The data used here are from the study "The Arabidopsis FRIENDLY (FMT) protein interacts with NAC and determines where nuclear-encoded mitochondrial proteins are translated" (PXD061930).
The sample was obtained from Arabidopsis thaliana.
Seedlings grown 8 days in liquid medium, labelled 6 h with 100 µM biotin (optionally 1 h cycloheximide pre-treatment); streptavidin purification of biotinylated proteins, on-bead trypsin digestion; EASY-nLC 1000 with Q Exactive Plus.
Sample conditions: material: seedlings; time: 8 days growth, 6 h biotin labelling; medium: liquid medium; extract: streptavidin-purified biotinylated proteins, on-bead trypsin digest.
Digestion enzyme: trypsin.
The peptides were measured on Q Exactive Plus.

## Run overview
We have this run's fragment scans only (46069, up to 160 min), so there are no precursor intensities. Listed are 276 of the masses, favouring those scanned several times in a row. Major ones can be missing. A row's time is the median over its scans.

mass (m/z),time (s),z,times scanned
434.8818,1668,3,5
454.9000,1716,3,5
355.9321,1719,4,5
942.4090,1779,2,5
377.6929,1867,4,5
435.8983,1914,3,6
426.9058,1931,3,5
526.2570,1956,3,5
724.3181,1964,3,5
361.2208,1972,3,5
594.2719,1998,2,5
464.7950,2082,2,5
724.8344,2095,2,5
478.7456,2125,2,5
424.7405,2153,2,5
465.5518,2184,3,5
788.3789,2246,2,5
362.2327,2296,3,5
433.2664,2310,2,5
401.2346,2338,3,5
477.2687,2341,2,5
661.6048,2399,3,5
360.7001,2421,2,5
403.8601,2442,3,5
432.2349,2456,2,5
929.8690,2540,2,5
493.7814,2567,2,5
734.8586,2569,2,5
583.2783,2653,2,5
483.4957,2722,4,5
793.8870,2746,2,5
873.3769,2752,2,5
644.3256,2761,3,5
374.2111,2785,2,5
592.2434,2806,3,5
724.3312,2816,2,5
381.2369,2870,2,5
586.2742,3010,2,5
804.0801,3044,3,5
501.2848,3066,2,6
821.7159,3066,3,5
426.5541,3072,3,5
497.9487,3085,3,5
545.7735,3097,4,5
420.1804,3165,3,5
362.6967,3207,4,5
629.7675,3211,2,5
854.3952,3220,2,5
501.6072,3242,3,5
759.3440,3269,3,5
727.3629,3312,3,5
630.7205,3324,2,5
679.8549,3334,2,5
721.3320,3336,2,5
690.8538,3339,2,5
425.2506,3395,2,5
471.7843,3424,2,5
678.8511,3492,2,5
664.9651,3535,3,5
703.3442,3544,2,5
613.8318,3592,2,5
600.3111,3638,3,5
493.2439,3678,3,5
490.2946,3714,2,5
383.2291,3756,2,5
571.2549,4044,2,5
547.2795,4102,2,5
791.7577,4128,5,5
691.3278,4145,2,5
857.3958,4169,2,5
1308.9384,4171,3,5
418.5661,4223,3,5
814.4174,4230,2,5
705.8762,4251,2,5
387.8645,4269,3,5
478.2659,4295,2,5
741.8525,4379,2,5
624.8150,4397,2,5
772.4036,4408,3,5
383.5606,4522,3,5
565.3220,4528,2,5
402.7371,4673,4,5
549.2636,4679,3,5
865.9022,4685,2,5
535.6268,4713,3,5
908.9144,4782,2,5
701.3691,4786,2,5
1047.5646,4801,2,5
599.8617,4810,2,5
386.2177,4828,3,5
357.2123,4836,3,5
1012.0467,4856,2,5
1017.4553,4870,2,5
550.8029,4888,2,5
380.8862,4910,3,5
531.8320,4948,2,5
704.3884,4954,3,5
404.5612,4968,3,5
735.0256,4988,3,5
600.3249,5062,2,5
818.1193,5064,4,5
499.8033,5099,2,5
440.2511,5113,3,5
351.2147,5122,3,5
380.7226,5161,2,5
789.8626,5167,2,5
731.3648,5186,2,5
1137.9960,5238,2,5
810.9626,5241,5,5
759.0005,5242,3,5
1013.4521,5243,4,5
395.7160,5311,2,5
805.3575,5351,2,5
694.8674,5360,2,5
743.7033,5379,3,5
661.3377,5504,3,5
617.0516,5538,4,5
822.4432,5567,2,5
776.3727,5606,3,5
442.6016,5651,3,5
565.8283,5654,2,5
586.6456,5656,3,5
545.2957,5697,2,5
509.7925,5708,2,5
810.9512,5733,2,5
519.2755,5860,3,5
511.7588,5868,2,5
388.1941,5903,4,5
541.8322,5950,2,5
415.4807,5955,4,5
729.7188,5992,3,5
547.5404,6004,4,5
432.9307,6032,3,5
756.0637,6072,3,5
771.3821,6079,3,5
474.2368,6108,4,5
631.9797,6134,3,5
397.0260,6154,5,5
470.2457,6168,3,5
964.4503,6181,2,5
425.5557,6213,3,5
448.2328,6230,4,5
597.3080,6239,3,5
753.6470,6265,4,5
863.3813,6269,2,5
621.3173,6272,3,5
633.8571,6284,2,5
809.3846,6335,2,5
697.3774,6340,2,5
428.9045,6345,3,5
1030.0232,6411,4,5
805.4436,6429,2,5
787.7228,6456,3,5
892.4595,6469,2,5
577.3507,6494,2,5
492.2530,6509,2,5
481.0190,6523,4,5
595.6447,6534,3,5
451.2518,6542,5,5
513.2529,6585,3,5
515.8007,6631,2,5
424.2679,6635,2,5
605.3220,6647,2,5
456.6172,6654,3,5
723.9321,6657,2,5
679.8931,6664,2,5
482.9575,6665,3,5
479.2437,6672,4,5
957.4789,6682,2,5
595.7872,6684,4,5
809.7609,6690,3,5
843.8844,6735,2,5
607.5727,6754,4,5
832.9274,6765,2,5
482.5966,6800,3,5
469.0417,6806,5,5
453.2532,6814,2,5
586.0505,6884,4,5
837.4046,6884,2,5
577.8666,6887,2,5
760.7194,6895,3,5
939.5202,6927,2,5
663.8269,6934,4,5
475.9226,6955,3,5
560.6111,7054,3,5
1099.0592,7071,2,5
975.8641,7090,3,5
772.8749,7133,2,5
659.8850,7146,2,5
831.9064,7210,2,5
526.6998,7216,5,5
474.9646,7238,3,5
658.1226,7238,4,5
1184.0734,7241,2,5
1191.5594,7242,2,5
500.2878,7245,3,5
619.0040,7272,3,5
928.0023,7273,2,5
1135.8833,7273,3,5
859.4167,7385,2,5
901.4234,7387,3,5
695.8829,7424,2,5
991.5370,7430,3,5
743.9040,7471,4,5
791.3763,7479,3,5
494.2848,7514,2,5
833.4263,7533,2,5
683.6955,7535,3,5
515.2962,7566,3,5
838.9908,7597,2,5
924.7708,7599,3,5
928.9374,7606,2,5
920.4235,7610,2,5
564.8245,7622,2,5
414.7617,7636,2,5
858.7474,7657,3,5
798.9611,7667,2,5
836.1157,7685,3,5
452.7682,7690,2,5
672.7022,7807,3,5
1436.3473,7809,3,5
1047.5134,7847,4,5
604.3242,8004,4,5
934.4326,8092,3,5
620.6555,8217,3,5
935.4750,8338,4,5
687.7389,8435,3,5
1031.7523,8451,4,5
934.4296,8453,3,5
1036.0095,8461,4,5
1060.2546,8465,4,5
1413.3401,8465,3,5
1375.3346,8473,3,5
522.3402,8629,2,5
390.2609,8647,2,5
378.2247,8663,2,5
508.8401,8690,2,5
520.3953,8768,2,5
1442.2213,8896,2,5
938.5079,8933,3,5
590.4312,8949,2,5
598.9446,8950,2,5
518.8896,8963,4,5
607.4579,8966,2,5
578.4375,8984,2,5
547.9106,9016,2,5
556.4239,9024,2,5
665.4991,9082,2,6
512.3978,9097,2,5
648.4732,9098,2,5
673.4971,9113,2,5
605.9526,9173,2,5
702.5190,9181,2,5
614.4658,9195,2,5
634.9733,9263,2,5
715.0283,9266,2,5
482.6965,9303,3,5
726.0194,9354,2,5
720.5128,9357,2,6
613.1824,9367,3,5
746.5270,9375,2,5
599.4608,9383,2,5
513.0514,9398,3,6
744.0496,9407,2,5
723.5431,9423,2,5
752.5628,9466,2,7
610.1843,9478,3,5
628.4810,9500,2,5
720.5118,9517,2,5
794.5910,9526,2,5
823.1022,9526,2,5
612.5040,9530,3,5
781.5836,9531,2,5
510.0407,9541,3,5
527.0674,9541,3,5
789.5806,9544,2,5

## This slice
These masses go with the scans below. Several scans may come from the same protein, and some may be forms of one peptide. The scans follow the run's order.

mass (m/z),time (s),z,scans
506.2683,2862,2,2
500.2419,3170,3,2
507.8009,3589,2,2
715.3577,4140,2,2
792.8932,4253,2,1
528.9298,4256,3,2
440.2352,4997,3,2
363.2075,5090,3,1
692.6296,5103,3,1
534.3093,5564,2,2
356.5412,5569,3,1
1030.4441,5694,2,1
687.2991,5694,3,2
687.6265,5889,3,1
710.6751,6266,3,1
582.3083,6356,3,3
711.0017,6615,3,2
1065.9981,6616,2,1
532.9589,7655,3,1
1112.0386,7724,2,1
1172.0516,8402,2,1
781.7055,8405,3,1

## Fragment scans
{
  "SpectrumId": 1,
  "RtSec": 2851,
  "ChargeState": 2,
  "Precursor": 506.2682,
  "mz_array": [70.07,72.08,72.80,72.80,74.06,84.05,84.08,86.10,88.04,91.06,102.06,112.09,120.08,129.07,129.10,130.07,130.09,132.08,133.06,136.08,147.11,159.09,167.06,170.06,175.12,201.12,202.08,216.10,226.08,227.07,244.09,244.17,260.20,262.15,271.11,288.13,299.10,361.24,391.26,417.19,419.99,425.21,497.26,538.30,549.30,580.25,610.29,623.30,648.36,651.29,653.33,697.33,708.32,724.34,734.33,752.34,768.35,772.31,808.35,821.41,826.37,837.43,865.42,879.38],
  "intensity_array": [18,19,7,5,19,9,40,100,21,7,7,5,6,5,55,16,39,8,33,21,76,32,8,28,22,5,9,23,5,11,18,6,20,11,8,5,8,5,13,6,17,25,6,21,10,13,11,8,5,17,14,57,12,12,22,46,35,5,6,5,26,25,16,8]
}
Sequence: RMEYATLK
Probability correct: 0.99
Ion assignments: 74.06 (imm. T), 84.05 (imm. E-H2O), 84.08 (imm. K-NH3), 86.10 (imm. L/I), 102.06 (imm. E), 112.09 (imm. R-NH3), 129.10 (y1-H2O), 130.09 (y1-NH3), 136.08 (imm. Y), 147.11 (y1), 260.20 (y2), 361.24 (y3), 417.19 (b3), 497.26 (parent-H2O++), 580.25 (b4), 623.30 (a5), 651.29 (b5), 724.34 (a6), 734.33 (b6-H2O), 752.34 (b6), 837.43 (a7), 865.42 (b7)

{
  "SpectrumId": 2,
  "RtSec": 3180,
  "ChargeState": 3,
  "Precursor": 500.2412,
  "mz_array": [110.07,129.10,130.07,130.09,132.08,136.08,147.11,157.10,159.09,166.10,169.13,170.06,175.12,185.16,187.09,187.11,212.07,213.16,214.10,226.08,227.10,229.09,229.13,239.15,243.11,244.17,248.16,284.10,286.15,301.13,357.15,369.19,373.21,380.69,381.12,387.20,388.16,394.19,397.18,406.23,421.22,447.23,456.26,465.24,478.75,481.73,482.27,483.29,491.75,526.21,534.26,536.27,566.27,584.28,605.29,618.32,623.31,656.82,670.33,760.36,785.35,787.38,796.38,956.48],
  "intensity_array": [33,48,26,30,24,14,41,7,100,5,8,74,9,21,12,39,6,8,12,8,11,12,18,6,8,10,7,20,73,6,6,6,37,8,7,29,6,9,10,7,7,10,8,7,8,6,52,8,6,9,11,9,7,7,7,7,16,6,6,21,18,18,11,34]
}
Sequence: WNNQPVHSYPEK
Probability correct: 0.99
Ion assignments: 110.07 (imm. H), 129.10 (y1-H2O), 130.09 (y1-NH3), 136.08 (imm. Y), 147.11 (y1), 159.09 (imm. W), 187.11 (y3++), 227.10 (internal PE), 229.09 (internal NN), 243.11 (internal NQ), 284.10 (b2-NH3), 301.13 (b2), 357.15 (internal NNQ), 373.21 (y3), 380.69 (y6++), 388.16 (internal HSY), 421.22 (y7-H2O++), 478.75 (y8++), 526.21 (b4-NH3), 534.26 (y9-NH3++), 536.27 (y4), 584.28 (internal PVHSY), 605.29 (y5-H2O), 623.31 (y5), 656.82 (y11++), 760.36 (y6), 956.48 (y8)

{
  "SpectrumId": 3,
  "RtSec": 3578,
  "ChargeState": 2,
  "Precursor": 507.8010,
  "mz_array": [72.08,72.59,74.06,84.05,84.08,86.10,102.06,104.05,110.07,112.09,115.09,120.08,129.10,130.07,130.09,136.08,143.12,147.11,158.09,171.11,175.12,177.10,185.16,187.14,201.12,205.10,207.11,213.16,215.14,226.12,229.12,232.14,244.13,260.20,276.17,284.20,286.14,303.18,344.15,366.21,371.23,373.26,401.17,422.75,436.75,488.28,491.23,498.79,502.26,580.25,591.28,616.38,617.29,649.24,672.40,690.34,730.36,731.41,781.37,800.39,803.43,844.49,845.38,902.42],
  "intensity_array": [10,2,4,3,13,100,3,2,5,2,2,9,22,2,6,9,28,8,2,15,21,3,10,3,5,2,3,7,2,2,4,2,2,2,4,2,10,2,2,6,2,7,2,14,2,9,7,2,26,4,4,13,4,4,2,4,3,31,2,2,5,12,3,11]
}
Sequence: GLIDKDVVR
Probability correct: 0.99
Ion assignments: 72.08 (imm. V), 84.08 (imm. K-NH3), 86.10 (imm. L/I), 112.09 (imm. R-NH3), 143.12 (a2), 158.09 (y1-NH3), 171.11 (b2), 175.12 (y1), 201.12 (internal ID-CO), 229.12 (internal ID), 244.13 (internal DK), 284.20 (b3), 366.21 (y6++), 373.26 (y3), 422.75 (y7++), 488.28 (y4), 498.79 (parent-H2O++), 616.38 (y5), 731.41 (y6), 844.49 (y7)
Further peaks fit a co-eluting peptide: LGDLDPETR/2 at m/z 508.26, with 276.17 (y2), 286.14 (b3), 502.26 (y4), 617.29 (y5), 902.42 (y8)

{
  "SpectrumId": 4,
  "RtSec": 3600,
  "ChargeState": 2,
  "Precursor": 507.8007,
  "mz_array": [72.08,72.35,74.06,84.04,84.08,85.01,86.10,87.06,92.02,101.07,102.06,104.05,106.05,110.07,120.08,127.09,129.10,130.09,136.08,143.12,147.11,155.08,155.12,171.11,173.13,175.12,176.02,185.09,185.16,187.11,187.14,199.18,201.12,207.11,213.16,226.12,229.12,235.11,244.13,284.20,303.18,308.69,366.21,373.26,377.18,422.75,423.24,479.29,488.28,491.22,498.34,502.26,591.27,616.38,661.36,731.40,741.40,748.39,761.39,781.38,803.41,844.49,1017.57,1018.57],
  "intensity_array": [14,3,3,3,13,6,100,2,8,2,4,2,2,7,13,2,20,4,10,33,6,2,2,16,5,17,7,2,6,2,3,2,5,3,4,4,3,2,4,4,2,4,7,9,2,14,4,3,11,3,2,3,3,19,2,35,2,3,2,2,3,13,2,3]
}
The same precursor as scan 3 and at about the same time. The peaks in common include that scan's y1, y3, y4, y5, y6, y6++, y7 and y7++.
Sequence: GLIDKDVVR
Probability correct: 0.99
Ion assignments: 72.08 (imm. V), 84.08 (imm. K-NH3), 86.10 (imm. L/I), 143.12 (a2), 171.11 (b2), 175.12 (y1), 201.12 (internal ID-CO), 229.12 (internal ID), 244.13 (internal DK), 284.20 (b3), 308.69 (y5++), 366.21 (y6++), 373.26 (y3), 422.75 (y7++), 479.29 (y8++), 488.28 (y4), 616.38 (y5), 731.40 (y6), 844.49 (y7)

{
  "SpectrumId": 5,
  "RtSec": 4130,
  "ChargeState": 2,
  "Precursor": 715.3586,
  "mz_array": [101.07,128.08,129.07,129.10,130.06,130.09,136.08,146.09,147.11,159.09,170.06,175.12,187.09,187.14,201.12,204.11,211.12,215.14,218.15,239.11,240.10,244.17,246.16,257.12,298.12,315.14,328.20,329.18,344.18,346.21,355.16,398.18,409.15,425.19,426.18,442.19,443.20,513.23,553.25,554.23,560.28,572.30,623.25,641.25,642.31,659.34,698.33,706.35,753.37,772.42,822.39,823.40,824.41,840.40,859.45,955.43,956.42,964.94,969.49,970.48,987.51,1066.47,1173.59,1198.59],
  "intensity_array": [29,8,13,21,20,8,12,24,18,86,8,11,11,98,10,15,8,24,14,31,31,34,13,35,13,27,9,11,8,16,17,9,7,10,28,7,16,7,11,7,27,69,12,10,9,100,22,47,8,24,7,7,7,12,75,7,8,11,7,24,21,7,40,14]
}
Sequence: QQWQSISPEQAK
Probability correct: 0.99
Ion assignments: 101.07 (a1), 129.10 (y1-H2O), 130.09 (y1-NH3), 147.11 (y1), 159.09 (imm. W), 201.12 (y2-NH3), 218.15 (y2), 239.11 (b2-H2O), 240.10 (b2-NH3), 257.12 (b2), 315.14 (internal QW), 328.20 (y3-H2O), 329.18 (y3-NH3), 346.21 (y3), 355.16 (internal PEQ), 425.19 (b3-H2O), 426.18 (b3-NH3), 442.19 (internal SPEQ), 443.20 (b3), 553.25 (b4-H2O), 554.23 (b4-NH3), 572.30 (y5), 642.31 (y6-NH3), 659.34 (y6), 706.35 (parent-H2O++), 753.37 (b6-H2O), 772.42 (y7), 840.40 (b7-H2O), 859.45 (y8), 970.48 (y9-NH3), 987.51 (y9), 1173.59 (y10)

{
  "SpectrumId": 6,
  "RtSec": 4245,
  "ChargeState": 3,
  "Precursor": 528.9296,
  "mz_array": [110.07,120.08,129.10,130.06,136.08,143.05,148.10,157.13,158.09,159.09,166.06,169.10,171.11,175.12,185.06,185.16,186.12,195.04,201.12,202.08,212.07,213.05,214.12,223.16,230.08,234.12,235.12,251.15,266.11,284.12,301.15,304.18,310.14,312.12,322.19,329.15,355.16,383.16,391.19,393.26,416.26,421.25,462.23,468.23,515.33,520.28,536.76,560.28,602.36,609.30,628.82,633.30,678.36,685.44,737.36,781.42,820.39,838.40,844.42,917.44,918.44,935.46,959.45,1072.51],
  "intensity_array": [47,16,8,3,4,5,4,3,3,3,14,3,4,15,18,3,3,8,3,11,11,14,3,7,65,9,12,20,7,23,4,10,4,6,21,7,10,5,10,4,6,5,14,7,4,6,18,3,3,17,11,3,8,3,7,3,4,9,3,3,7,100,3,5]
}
Sequence: DNVAIHPTQFASER
Probability correct: 0.99
Ion assignments: 110.07 (imm. H), 120.08 (imm. F), 158.09 (y1-NH3), 171.11 (internal VA), 175.12 (y1), 186.12 (internal NV-CO), 202.08 (a2), 212.07 (b2-H2O), 213.05 (b2-NH3), 214.12 (internal NV), 223.16 (internal IH-CO), 230.08 (b2), 235.12 (internal HP), 251.15 (internal IH), 301.15 (a3), 312.12 (b3-NH3), 322.19 (internal AIH), 329.15 (b3), 383.16 (b4-NH3), 391.19 (y3), 421.25 (internal VAIH), 462.23 (y4), 468.23 (y8++), 536.76 (y9++), 609.30 (y5), 628.82 (y11++), 633.30 (b6-NH3), 678.36 (y12++), 737.36 (y6), 820.39 (y7-H2O), 838.40 (y7), 917.44 (y8-H2O), 918.44 (y8-NH3), 935.46 (y8), 959.45 (b9-NH3), 1072.51 (y9)

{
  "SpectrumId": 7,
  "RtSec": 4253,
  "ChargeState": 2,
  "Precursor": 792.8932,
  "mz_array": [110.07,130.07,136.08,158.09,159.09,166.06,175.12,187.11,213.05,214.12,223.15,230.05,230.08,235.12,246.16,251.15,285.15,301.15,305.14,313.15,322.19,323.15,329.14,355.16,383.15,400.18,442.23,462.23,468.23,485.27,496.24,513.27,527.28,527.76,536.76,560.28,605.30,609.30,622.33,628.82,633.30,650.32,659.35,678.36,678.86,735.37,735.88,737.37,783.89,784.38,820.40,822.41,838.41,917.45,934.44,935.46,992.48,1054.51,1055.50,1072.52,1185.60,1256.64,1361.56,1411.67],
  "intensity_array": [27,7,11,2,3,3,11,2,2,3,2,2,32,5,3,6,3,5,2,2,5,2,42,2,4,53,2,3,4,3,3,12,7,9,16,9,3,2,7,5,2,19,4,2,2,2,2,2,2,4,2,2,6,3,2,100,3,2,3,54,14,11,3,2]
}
Same neutral mass as scan 6, in a different charge state and at about the same time. Shared peaks include scan 6's y5, y7, y8, y8++, y9, y9++, y11++ and y12++.
Sequence: DNVAIHPTQFASER
Probability correct: 0.99
Ion assignments: 110.07 (imm. H), 158.09 (y1-NH3), 175.12 (y1), 213.05 (b2-NH3), 214.12 (internal NV), 223.15 (internal IH-CO), 230.08 (b2), 235.12 (internal HP), 251.15 (internal IH), 285.15 (internal NVA), 301.15 (a3), 322.19 (internal AIH), 329.14 (b3), 383.15 (b4-NH3), 400.18 (b4), 462.23 (y4), 468.23 (y8++), 485.27 (a5), 496.24 (b5-NH3), 513.27 (b5), 527.76 (y9-H2O++), 536.76 (y9++), 609.30 (y5), 622.33 (a6), 628.82 (y11++), 633.30 (b6-NH3), 650.32 (b6), 678.36 (y12++), 678.86 (y12++ 13C), 735.37 (y13++), 735.88 (y13++ 13C), 783.89 (parent-H2O++), 784.38 (parent-NH3++), 820.40 (y7-H2O), 838.41 (y7), 917.45 (y8-H2O), 935.46 (y8), 1054.51 (y9-H2O), 1072.52 (y9), 1185.60 (y10), 1256.64 (y11)

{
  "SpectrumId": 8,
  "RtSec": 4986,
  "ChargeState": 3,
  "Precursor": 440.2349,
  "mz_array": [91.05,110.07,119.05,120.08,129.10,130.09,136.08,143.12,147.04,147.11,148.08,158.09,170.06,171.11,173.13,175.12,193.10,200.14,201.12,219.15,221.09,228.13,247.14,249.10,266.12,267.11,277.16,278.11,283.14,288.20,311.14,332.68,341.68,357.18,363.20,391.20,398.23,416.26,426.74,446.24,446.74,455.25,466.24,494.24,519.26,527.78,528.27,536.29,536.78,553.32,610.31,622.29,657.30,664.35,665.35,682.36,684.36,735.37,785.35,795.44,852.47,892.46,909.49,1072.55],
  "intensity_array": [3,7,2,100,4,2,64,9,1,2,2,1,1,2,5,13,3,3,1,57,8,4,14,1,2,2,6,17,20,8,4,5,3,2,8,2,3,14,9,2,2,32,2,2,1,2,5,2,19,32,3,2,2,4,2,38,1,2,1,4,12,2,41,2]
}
Sequence: VFYGGIEHQLR
Probability correct: 0.99
Ion assignments: 110.07 (imm. H), 120.08 (imm. F), 136.08 (imm. Y), 143.12 (internal GI-CO), 158.09 (y1-NH3), 171.11 (internal GI), 175.12 (y1), 193.10 (internal YG-CO), 219.15 (a2), 221.09 (internal YG), 228.13 (internal GGI), 247.14 (b2), 249.10 (internal EH-H2O), 266.12 (internal HQ), 267.11 (internal EH), 277.16 (y4++), 278.11 (internal YGG), 283.14 (internal FY-CO), 288.20 (y2), 311.14 (internal FY), 332.68 (y5-H2O++), 341.68 (y5++), 357.18 (internal GGIE), 391.20 (internal YGGI), 398.23 (y6++), 416.26 (y3), 426.74 (y7++), 446.24 (y8-H2O++), 446.74 (y8-NH3++), 455.25 (y8++), 527.78 (y9-H2O++), 528.27 (y9-NH3++), 536.29 (y4-NH3), 536.78 (y9++), 553.32 (y4), 610.31 (y10++), 664.35 (y5-H2O), 682.36 (y5), 795.44 (y6), 852.47 (y7), 892.46 (y8-NH3), 909.49 (y8), 1072.55 (y9)

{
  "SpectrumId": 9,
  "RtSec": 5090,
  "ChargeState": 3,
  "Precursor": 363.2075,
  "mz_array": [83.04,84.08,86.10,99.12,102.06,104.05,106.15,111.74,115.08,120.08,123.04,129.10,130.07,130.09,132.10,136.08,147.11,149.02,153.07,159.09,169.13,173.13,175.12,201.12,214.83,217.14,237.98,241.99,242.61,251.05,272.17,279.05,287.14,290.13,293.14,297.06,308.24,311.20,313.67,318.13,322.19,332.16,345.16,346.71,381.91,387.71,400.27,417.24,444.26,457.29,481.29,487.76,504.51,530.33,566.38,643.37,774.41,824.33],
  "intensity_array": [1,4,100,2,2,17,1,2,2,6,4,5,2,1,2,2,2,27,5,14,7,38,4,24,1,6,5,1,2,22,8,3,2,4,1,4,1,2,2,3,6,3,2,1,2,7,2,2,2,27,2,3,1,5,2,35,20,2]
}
Sequence: LSLMWGKPR
Probability correct: 0.99
Ion assignments: 84.08 (imm. K-NH3), 86.10 (imm. L/I), 104.05 (imm. M), 159.09 (imm. W), 173.13 (a2), 175.12 (y1), 201.12 (b2), 272.17 (y2), 290.13 (internal MW-CO), 313.67 (y5-NH3++), 318.13 (internal MW), 322.19 (y5++), 332.16 (internal SLM), 387.71 (y6++), 400.27 (y3), 457.29 (y4), 487.76 (y8++), 643.37 (y5), 774.41 (y6)

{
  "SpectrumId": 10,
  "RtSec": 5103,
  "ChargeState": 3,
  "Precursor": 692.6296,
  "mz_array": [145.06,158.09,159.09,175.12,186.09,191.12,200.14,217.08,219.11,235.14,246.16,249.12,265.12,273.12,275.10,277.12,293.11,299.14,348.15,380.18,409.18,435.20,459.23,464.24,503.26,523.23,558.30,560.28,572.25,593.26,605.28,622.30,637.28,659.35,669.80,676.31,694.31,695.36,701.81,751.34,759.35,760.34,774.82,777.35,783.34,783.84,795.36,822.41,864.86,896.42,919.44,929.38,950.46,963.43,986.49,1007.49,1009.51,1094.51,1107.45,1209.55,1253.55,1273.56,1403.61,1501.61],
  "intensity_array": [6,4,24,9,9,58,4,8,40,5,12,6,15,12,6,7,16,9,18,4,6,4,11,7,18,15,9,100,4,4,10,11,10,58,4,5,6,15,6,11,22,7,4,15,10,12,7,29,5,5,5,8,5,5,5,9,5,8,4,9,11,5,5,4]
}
Sequence: AFEYYEGDDNLHVNSM(+15.99)R
Probability correct: 0.99
Ion assignments: 158.09 (y1-NH3), 175.12 (y1), 191.12 (a2), 219.11 (b2), 348.15 (b3), 380.18 (y6++), 409.18 (y3), 459.23 (y4-CH4SO), 523.23 (y4), 558.30 (y5-CH4SO), 605.28 (y5-NH3), 622.30 (y5), 637.28 (y11++), 669.80 (y12-CH4SO++), 695.36 (y6-CH4SO), 701.81 (y12++), 751.34 (y13-CH4SO++), 759.35 (y6), 774.82 (y13-NH3++), 777.35 (b13++), 783.34 (y13++), 783.84 (y13++ 13C), 864.86 (y14++), 929.38 (y15++), 986.49 (y8), 1273.56 (y11)

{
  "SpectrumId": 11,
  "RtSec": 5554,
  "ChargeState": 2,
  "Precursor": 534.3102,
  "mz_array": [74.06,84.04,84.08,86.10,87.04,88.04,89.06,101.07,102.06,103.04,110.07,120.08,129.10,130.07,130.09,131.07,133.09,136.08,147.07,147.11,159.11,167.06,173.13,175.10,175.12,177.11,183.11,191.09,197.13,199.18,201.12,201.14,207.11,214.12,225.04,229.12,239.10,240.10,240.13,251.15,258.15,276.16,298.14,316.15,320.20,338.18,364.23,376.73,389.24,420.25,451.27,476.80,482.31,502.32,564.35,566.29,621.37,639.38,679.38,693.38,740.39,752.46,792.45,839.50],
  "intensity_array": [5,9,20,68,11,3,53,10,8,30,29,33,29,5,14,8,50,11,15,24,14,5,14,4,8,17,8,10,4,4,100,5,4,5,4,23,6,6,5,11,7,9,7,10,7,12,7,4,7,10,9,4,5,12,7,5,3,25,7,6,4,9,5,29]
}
Sequence: DLSIHLLEK
Probability correct: 0.99
Ion assignments: 84.04 (imm. E-H2O), 84.08 (imm. K-NH3), 86.10 (imm. L/I), 88.04 (a1), 102.06 (imm. E), 110.07 (imm. H), 129.10 (y1-H2O), 130.09 (y1-NH3), 147.11 (y1), 201.12 (a2), 229.12 (b2), 251.15 (internal IH), 258.15 (y2-H2O), 276.16 (y2), 298.14 (b3-H2O), 316.15 (b3), 320.20 (y5++), 338.18 (internal SIH), 364.23 (internal IHL), 376.73 (y6++), 389.24 (y3), 420.25 (y7++), 451.27 (internal LSIH), 476.80 (y8++), 502.32 (y4), 566.29 (b5), 621.37 (y5-H2O), 639.38 (y5), 679.38 (b6), 752.46 (y6), 792.45 (b7), 839.50 (y7)

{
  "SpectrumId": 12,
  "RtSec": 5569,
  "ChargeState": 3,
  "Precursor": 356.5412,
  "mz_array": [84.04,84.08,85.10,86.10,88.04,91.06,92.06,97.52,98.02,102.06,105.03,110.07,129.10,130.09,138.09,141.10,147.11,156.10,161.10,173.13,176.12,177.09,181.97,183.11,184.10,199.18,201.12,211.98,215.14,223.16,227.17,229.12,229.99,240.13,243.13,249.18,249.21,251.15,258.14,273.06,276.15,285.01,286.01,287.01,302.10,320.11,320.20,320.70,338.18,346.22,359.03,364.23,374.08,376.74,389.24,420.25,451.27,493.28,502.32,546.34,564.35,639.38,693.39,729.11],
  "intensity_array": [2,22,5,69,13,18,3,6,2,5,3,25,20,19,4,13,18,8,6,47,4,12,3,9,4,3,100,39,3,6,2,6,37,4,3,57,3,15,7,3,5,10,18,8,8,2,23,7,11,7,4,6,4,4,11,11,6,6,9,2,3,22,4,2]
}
Same neutral mass as scan 11, in a different charge state and at about the same time. The peaks in common include scan 11's y1, y2, y3, y4, y5, y5++, y6++ and y7++.
Sequence: DLSIHLLEK
Probability correct: 0.99
Ion assignments: 84.04 (imm. E-H2O), 84.08 (imm. K-NH3), 86.10 (imm. L/I), 88.04 (a1), 102.06 (imm. E), 110.07 (imm. H), 129.10 (y1-H2O), 130.09 (y1-NH3), 147.11 (y1), 199.18 (internal LL-CO), 201.12 (a2), 215.14 (internal LE-CO), 223.16 (internal IH-CO), 227.17 (internal LL), 229.12 (b2), 243.13 (internal LE), 251.15 (internal IH), 258.14 (y2-H2O), 276.15 (y2), 320.20 (y5++), 338.18 (internal SIH), 364.23 (internal IHL), 376.74 (y6++), 389.24 (y3), 420.25 (y7++), 451.27 (internal LSIH), 493.28 (internal HLLE), 502.32 (y4), 639.38 (y5)

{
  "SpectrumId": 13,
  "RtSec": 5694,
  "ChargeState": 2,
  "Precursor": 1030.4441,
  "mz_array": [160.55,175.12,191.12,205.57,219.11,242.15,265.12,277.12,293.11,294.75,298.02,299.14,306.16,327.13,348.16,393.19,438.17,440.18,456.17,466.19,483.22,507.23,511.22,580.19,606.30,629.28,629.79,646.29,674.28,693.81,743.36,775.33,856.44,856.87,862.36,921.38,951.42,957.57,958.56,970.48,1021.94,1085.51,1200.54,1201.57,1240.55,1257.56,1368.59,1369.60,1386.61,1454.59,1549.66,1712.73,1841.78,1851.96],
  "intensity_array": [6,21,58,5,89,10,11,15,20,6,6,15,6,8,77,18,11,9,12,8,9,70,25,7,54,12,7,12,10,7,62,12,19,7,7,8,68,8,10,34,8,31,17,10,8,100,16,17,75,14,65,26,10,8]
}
Compared with scan 10, this peptide measures about 15.99 Da lighter. Recurring here: that scan's b2, b3 and y1. Moved by the same mass: that scan's y3 to 393.19, y4 to 507.23, y5 to 606.30, y6 to 743.36, y8 to 970.48.
Sequence: AFEYYEGDDNLHVNSMR
Probability correct: 0.99
Ion assignments: 175.12 (y1), 191.12 (a2), 219.11 (b2), 265.12 (internal EY-CO), 277.12 (internal FE), 293.11 (internal EY), 299.14 (internal YY-CO), 306.16 (y2), 327.13 (internal YY), 348.16 (b3), 393.19 (y3), 440.18 (internal FEY), 456.17 (internal EYY), 483.22 (a4), 507.23 (y4), 511.22 (b4), 606.30 (y5), 629.28 (y11++), 646.29 (a5), 674.28 (b5), 693.81 (y12++), 743.36 (y6), 775.33 (y13++), 856.44 (y7), 856.87 (y14++), 921.38 (y15++), 970.48 (y8), 1021.94 (parent-NH3++), 1085.51 (y9), 1200.54 (y10), 1240.55 (y11-NH3), 1257.56 (y11), 1368.59 (y12-H2O), 1369.60 (y12-NH3), 1386.61 (y12), 1454.59 (b12), 1549.66 (y13), 1712.73 (y14), 1841.78 (y15)

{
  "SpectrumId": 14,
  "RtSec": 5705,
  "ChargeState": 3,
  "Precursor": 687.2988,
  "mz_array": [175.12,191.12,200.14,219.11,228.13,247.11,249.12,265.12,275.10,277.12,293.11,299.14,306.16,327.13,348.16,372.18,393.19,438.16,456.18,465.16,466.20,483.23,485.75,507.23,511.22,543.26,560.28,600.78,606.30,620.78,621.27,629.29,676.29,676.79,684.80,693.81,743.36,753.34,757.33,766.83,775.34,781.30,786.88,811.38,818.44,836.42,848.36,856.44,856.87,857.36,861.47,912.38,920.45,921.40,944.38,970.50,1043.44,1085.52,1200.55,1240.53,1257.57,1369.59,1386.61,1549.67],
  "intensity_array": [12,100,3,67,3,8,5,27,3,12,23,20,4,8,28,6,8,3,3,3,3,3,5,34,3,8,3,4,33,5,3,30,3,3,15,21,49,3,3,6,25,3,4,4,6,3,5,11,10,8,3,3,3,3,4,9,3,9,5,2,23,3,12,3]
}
The same neutral mass as scan 13, at another charge and at about the same time. Shared peaks include scan 13's y11, y11++, y12, y12++, y13, y13++, y14++ and y15++.
Sequence: AFEYYEGDDNLHVNSMR
Probability correct: 0.99
Ion assignments: 175.12 (y1), 191.12 (a2), 200.14 (internal NL-CO), 219.11 (b2), 228.13 (internal NL), 249.12 (internal FE-CO), 265.12 (internal EY-CO), 275.10 (internal EY-H2O), 277.12 (internal FE), 293.11 (internal EY), 299.14 (internal YY-CO), 306.16 (y2), 327.13 (internal YY), 348.16 (b3), 372.18 (y6++), 393.19 (y3), 456.18 (internal EYY), 465.16 (internal YEGD), 483.23 (a4), 485.75 (y8++), 507.23 (y4), 511.22 (b4), 543.26 (y9++), 600.78 (y10++), 606.30 (y5), 620.78 (y11-NH3++), 629.29 (y11++), 684.80 (y12-H2O++), 693.81 (y12++), 743.36 (y6), 766.83 (y13-NH3++), 775.34 (y13++), 848.36 (y14-NH3++), 856.44 (y7), 856.87 (y14++), 912.38 (y15-H2O++), 921.40 (y15++), 970.50 (y8), 1085.52 (y9), 1200.55 (y10), 1240.53 (y11-NH3), 1257.57 (y11), 1369.59 (y12-NH3), 1386.61 (y12), 1549.67 (y13)

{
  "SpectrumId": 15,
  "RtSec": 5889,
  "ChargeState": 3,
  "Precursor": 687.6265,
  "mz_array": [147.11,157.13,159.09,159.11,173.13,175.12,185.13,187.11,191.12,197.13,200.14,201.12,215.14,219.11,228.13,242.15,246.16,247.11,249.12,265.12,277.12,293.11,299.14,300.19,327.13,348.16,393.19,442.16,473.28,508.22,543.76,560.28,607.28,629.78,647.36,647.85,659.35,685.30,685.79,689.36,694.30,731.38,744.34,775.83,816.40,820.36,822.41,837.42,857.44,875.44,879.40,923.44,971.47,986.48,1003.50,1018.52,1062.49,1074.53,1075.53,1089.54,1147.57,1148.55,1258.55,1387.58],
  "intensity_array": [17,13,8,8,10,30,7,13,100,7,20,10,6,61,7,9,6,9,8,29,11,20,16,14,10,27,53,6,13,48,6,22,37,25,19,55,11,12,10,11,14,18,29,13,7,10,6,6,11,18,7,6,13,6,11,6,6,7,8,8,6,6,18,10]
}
Compared with scan 14, this peptide measures about 0.98 Da heavier. The peaks in common include that scan's b2, b3, y1 and y3. Shifted by that mass: that scan's y4 to 508.22, y5 to 607.28, y6 to 744.34, y7 to 857.44, y8 to 971.47.
Sequence: AFEYYEGDDNLHVN(+0.98)SMR
Probability correct: 0.99
Ion assignments: 175.12 (y1), 191.12 (a2), 200.14 (internal NL-CO), 219.11 (b2), 228.13 (internal NL), 249.12 (internal FE-CO), 265.12 (internal EY-CO), 277.12 (internal FE), 293.11 (internal EY), 299.14 (internal YY-CO), 327.13 (internal YY), 348.16 (b3), 393.19 (y3), 508.22 (y4), 543.76 (y9++), 607.28 (y5), 629.78 (y11++), 685.30 (y12-H2O++), 685.79 (y12-NH3++), 694.30 (y12++), 744.34 (y6), 775.83 (y13++), 857.44 (y7), 971.47 (y8), 1258.55 (y11), 1387.58 (y12)

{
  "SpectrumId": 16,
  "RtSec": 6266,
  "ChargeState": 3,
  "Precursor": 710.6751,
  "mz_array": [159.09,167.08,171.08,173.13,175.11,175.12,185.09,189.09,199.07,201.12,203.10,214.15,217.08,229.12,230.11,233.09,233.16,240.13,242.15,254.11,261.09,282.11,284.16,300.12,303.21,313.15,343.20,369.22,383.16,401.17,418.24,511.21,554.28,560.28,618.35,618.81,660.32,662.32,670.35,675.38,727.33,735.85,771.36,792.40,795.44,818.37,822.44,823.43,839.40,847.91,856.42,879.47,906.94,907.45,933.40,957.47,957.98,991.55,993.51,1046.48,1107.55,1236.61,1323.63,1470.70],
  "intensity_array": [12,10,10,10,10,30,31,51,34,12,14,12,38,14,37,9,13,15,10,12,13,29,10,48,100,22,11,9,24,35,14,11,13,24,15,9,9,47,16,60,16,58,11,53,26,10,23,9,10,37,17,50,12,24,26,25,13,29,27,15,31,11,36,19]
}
Sequence: DTTTQLFSENNGFGSIDKR
Probability correct: 0.99
Ion assignments: 173.13 (internal SI-CO), 175.11 (internal TT-CO), 175.12 (y1), 185.09 (internal TT-H2O), 189.09 (a2), 199.07 (b2-H2O), 201.12 (internal SI), 203.10 (internal TT), 214.15 (internal QL-CO), 217.08 (b2), 229.12 (internal ID), 230.11 (internal TQ), 242.15 (internal QL), 300.12 (b3-H2O), 303.21 (y2), 343.20 (internal TQL), 401.17 (b4-H2O), 418.24 (y3), 554.28 (y10++), 618.35 (y5), 618.81 (y11++), 660.32 (b6), 662.32 (y12++), 675.38 (y6), 727.33 (y13-NH3++), 735.85 (y13++), 792.40 (y14++), 822.44 (y7), 847.91 (y15-NH3++), 856.42 (y15++), 879.47 (y8), 906.94 (y16++), 907.45 (y16++ 13C), 957.47 (y17++), 993.51 (y9), 1107.55 (y10), 1236.61 (y11), 1323.63 (y12), 1470.70 (y13)

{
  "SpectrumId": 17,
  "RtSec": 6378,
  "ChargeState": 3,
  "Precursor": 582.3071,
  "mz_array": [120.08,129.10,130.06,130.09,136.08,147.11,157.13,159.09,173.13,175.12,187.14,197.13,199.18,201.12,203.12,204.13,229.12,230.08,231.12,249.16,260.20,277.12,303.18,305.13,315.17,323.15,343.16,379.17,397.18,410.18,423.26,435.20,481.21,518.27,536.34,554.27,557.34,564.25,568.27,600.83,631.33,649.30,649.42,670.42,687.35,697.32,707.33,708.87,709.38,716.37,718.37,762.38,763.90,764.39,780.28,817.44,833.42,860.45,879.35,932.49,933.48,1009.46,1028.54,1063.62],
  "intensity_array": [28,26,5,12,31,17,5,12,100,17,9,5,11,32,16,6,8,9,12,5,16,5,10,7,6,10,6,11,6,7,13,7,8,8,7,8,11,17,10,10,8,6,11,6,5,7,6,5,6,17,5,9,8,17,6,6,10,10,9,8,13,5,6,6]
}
Sequence: SLQSEHEDAVLIYLK
Probability correct: 0.99
Ion assignments: 129.10 (y1-H2O), 130.09 (y1-NH3), 136.08 (imm. Y), 147.11 (y1), 173.13 (a2), 201.12 (b2), 260.20 (y2), 397.18 (b7-H2O++), 423.26 (y3), 536.34 (y4), 600.83 (y10++), 649.42 (y5), 708.87 (y12++), 709.38 (y12++ 13C), 763.90 (y13-H2O++), 764.39 (y13-NH3++), 1063.62 (y9)

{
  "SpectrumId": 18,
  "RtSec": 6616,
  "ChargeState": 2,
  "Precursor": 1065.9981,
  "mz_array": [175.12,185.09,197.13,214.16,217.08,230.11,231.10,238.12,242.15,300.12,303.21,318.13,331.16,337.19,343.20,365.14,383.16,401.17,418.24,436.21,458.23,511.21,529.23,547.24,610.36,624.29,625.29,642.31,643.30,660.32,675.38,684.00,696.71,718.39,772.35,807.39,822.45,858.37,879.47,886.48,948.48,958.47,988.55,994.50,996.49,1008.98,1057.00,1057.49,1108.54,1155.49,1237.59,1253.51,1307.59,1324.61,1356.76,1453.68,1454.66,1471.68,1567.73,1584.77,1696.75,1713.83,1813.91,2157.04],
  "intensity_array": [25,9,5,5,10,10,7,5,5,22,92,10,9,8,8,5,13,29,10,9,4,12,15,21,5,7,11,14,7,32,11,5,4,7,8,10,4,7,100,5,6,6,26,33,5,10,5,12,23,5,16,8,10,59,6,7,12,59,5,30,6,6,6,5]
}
Against scan 16, this peptide measures about 0.98 Da heavier. The peaks in common include that scan's b2, b6, y1, y2, y3, y6, y7 and y8. Moved by the same mass: scan 16's y9 to 994.50, y10 to 1108.54, y11 to 1237.59, y12 to 1324.61, y13 to 1471.68.
Sequence: DTTTQLFSENN(+0.98)GFGSIDKR
Probability correct: 0.99
Ion assignments: 175.12 (y1), 214.16 (internal QL-CO), 217.08 (b2), 230.11 (internal TQ), 242.15 (internal QL), 300.12 (b3-H2O), 303.21 (y2), 318.13 (b3), 331.16 (internal TTQ), 343.20 (internal TQL), 401.17 (b4-H2O), 418.24 (y3), 529.23 (b5-H2O), 547.24 (b5), 642.31 (b6-H2O), 660.32 (b6), 675.38 (y6), 807.39 (b7), 822.45 (y7), 879.47 (y8), 994.50 (y9), 1057.00 (parent-H2O++), 1057.49 (parent-NH3++), 1108.54 (y10), 1237.59 (y11), 1307.59 (y12-NH3), 1324.61 (y12), 1453.68 (y13-H2O), 1454.66 (y13-NH3), 1471.68 (y13), 1567.73 (y14-NH3), 1584.77 (y14)

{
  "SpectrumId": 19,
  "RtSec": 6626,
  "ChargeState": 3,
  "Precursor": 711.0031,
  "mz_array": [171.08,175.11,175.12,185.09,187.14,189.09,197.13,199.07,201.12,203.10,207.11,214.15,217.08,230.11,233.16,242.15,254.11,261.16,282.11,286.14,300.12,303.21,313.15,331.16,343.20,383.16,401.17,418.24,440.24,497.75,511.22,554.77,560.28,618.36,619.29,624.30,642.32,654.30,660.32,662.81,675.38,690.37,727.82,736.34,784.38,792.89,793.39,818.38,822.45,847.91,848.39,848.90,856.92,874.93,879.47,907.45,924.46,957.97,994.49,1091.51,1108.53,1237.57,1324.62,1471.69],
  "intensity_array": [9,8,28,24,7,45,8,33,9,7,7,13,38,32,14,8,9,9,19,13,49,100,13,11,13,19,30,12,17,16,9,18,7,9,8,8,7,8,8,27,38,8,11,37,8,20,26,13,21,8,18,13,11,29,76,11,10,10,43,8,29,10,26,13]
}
The same neutral mass as scan 18, in a different charge state and at about the same time. Shared peaks include that scan's y6, y7, y8, y9, y10, y11, y12 and y13.
Sequence: DTTTQLFSENN(+0.98)GFGSIDKR
Probability correct: 0.99
Ion assignments: 175.11 (internal TT-CO), 175.12 (y1), 185.09 (internal TT-H2O), 189.09 (a2), 199.07 (b2-H2O), 201.12 (internal SI), 203.10 (internal TT), 214.15 (internal QL-CO), 217.08 (b2), 230.11 (internal TQ), 233.16 (internal LF-CO), 242.15 (internal QL), 261.16 (internal LF), 300.12 (b3-H2O), 303.21 (y2), 313.15 (internal TTQ-H2O), 331.16 (internal TTQ), 343.20 (internal TQL), 401.17 (b4-H2O), 418.24 (y3), 440.24 (y8++), 497.75 (y9++), 554.77 (y10++), 618.36 (y5), 619.29 (y11++), 642.32 (b6-H2O), 654.30 (y12-NH3++), 660.32 (b6), 662.81 (y12++), 675.38 (y6), 727.82 (y13-NH3++), 736.34 (y13++), 784.38 (y14-NH3++), 792.89 (y14++), 793.39 (y14++ 13C), 822.45 (y7), 847.91 (y15-H2O++), 856.92 (y15++), 879.47 (y8), 907.45 (y16++), 957.97 (y17++), 994.49 (y9), 1091.51 (y10-NH3), 1108.53 (y10), 1237.57 (y11), 1324.62 (y12), 1471.69 (y13)

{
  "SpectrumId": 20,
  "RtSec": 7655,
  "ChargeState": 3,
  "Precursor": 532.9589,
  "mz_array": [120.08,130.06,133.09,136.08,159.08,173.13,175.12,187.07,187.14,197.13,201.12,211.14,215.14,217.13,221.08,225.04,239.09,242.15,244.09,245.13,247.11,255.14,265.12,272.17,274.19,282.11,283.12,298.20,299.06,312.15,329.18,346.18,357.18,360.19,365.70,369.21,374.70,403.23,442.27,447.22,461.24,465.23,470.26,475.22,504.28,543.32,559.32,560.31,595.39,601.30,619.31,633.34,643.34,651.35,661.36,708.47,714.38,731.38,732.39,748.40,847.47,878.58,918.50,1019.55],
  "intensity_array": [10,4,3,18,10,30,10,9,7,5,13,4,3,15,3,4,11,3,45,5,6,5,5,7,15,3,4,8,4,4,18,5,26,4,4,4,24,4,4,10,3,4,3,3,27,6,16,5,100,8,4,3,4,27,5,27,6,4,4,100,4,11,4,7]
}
Sequence: SLYTITAVPFTEVR
Probability correct: 0.99
Ion assignments: 120.08 (imm. F), 136.08 (imm. Y), 173.13 (a2), 175.12 (y1), 187.14 (internal TI-CO), 197.13 (internal VP), 201.12 (b2), 215.14 (internal TI), 217.13 (internal PF-CO), 245.13 (internal PF), 247.11 (internal YT-H2O), 265.12 (internal YT), 274.19 (y2), 346.18 (b3-H2O), 365.70 (y6-H2O++), 369.21 (internal TAVP), 374.70 (y6++), 403.23 (y3), 447.22 (b4-H2O), 465.23 (b4), 475.22 (internal PFTE), 504.28 (y4), 560.31 (b5-H2O), 633.34 (y5-H2O), 651.35 (y5), 661.36 (b6-H2O), 731.38 (y6-NH3), 732.39 (b7-H2O), 748.40 (y6), 847.47 (y7), 918.50 (y8), 1019.55 (y9)
Further peaks fit a co-eluting peptide: DAGLLPLLPR/2 at m/z 532.83, with 187.07 (b2), 244.09 (b3), 272.17 (y2), 357.18 (b4), 470.26 (b5), 595.39 (y5), 708.47 (y6), 878.58 (y8)

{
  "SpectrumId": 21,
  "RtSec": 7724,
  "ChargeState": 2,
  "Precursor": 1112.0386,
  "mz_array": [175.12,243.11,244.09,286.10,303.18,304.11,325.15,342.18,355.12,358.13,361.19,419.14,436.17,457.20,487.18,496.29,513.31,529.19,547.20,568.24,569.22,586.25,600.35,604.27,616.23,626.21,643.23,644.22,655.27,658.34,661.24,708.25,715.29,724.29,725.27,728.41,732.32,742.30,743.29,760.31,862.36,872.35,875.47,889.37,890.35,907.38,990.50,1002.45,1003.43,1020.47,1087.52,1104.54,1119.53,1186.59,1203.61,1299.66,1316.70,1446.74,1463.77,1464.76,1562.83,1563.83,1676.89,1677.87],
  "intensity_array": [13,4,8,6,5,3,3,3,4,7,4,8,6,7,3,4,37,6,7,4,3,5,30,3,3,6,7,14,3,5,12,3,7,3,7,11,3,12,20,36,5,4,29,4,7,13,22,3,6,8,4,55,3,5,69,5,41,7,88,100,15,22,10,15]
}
Sequence: SSEDQNVFIVNDFQSPLQR
Probability correct: 0.99
Ion assignments: 175.12 (y1), 243.11 (internal QN), 244.09 (internal DQ), 286.10 (b3-H2O), 303.18 (y2), 304.11 (b3), 342.18 (internal QNV), 358.13 (internal DQN), 361.19 (internal NVF), 419.14 (b4), 457.20 (internal DQNV), 487.18 (internal EDQN), 496.29 (y4-NH3), 513.31 (y4), 529.19 (b5-H2O), 547.20 (b5), 600.35 (y5), 643.23 (b6-H2O), 644.22 (b6-NH3), 661.24 (b6), 728.41 (y6), 732.32 (a7), 742.30 (b7-H2O), 743.29 (b7-NH3), 760.31 (b7), 875.47 (y7), 889.37 (b8-H2O), 890.35 (b8-NH3), 907.38 (b8), 990.50 (y8), 1002.45 (b9-H2O), 1003.43 (b9-NH3), 1020.47 (b9), 1087.52 (y9-NH3), 1104.54 (y9), 1119.53 (b10), 1186.59 (y10-NH3), 1203.61 (y10), 1299.66 (y11-NH3), 1316.70 (y11), 1446.74 (y12-NH3), 1463.77 (y12), 1464.76 (y12 13C), 1562.83 (y13), 1563.83 (y13 13C)

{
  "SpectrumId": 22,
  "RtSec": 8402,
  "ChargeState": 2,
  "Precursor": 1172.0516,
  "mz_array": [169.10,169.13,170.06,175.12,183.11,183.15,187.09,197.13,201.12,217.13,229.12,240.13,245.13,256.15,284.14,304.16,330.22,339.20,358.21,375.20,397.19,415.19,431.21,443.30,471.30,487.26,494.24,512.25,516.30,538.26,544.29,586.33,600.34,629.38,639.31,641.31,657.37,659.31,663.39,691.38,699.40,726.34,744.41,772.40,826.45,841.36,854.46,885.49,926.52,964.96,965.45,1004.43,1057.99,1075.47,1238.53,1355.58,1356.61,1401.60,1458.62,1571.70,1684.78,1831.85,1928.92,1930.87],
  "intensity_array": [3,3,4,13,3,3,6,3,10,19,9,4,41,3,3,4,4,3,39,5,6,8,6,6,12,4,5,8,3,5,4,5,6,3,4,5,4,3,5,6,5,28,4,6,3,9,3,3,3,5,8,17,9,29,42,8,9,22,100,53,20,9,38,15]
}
Sequence: EVWPFLLGYYAYDSTYAER
Probability correct: 0.99
Ion assignments: 175.12 (y1), 201.12 (a2), 217.13 (internal PF-CO), 229.12 (b2), 245.13 (internal PF), 256.15 (internal WP-CO), 284.14 (internal WP), 304.16 (y2), 358.21 (internal PFL), 375.20 (y3), 397.19 (b3-H2O), 415.19 (b3), 431.21 (internal WPF), 471.30 (internal PFLL), 494.24 (b4-H2O), 512.25 (b4), 538.26 (y4), 544.29 (internal WPFL), 639.31 (y5), 641.31 (b5-H2O), 659.31 (b5), 691.38 (internal PFLLGY), 726.34 (y6), 744.41 (a6), 772.40 (b6), 841.36 (y7), 885.49 (b7), 964.96 (y16++), 1004.43 (y8), 1057.99 (y17++), 1075.47 (y9), 1238.53 (y10), 1401.60 (y11), 1458.62 (y12), 1571.70 (y13), 1684.78 (y14), 1831.85 (y15), 1928.92 (y16)

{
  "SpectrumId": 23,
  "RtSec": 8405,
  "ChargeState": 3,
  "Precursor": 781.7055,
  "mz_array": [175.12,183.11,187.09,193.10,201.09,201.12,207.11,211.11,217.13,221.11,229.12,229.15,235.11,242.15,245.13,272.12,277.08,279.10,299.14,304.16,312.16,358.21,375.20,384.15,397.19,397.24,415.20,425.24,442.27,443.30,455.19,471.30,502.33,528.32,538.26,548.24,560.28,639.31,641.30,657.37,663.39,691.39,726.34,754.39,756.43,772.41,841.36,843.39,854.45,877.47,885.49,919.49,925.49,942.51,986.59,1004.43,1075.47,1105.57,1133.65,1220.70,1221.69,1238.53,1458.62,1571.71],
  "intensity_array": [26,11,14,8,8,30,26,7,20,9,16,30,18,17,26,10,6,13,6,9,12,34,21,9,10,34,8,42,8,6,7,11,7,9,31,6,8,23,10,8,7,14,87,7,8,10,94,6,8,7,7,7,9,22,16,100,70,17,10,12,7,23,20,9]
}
The same neutral mass as scan 22, in a different charge state and at about the same time. Shared peaks include scan 22's y5, y6, y7, y8, y9, y10, y12 and y13.
Sequence: EVWPFLLGYYAYDSTYAER
Probability correct: 0.99
Ion assignments: 175.12 (y1), 201.09 (internal AE), 201.12 (a2), 207.11 (internal YA-CO), 211.11 (b2-H2O), 217.13 (internal PF-CO), 229.12 (b2), 235.11 (internal YA), 245.13 (internal PF), 279.10 (internal YD), 304.16 (y2), 358.21 (internal PFL), 375.20 (y3), 384.15 (internal GYY), 397.19 (b3-H2O), 415.20 (b3), 455.19 (internal GYYA), 471.30 (internal PFLL), 538.26 (y4), 639.31 (y5), 641.30 (b5-H2O), 691.39 (internal PFLLGY), 726.34 (y6), 754.39 (b6-H2O), 772.41 (b6), 841.36 (y7), 885.49 (b7), 942.51 (b8), 1004.43 (y8), 1075.47 (y9), 1105.57 (b9), 1238.53 (y10), 1458.62 (y12), 1571.71 (y13)

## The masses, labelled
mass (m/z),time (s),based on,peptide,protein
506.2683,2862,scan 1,RMEYATLK,TBC1 domain family member 15 (F4KG91)
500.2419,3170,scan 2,WNNQPVHSYPEK,TBC1 domain family member 15 (F4KG91)
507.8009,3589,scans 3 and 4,GLIDKDVVR,TBC1 domain family member 15 (F4KG91)
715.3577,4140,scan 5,QQWQSISPEQAK,TBC1 domain family member 15 (F4KG91)
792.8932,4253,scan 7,DNVAIHPTQFASER,TBC1 domain family member 15 (F4KG91)
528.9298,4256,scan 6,DNVAIHPTQFASER,TBC1 domain family member 15 (F4KG91)
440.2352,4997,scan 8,VFYGGIEHQLR,TBC1 domain family member 15 (F4KG91)
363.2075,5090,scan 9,LSLMWGKPR,TBC1 domain family member 15 (F4KG91)
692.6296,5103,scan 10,AFEYYEGDDNLHVNSM(+15.99)R,TBC1 domain family member 15 (F4KG91)
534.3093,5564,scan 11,DLSIHLLEK,TBC1 domain family member 15 (F4KG91)
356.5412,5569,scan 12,DLSIHLLEK,TBC1 domain family member 15 (F4KG91)
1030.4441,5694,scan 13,AFEYYEGDDNLHVNSMR,TBC1 domain family member 15 (F4KG91)
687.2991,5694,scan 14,AFEYYEGDDNLHVNSMR,TBC1 domain family member 15 (F4KG91)
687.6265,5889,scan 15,AFEYYEGDDNLHVN(+0.98)SMR,TBC1 domain family member 15 (F4KG91)
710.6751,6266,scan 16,DTTTQLFSENNGFGSIDKR,TBC1 domain family member 15 (F4KG91)
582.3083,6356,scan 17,SLQSEHEDAVLIYLK,TBC1 domain family member 15 (F4KG91)
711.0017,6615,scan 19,DTTTQLFSENN(+0.98)GFGSIDKR,TBC1 domain family member 15 (F4KG91)
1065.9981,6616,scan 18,DTTTQLFSENN(+0.98)GFGSIDKR,TBC1 domain family member 15 (F4KG91)
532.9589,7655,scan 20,SLYTITAVPFTEVR,TBC1 domain family member 15 (F4KG91)
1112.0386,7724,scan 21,SSEDQNVFIVNDFQSPLQR,TBC1 domain family member 15 (F4KG91)
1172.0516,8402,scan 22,EVWPFLLGYYAYDSTYAER,TBC1 domain family member 15 (F4KG91)
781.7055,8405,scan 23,EVWPFLLGYYAYDSTYAER,TBC1 domain family member 15 (F4KG91)

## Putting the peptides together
- Scans 1, 2, 3, 4, 5, 6, 7, 8, 9, 10, 11, 12, 13, 14, 15, 16, 17, 18, 19, 20, 21, 22 and 23: 14 peptides of TBC1 domain family member 15 (At5g52580, F4KG91). These scans cover residues 37-65, 101-114, 164-182, 243-251, 261-291, 333-341, 387-397, 399-417, 425-444, 454-462 and 466-482 of its 690 residues.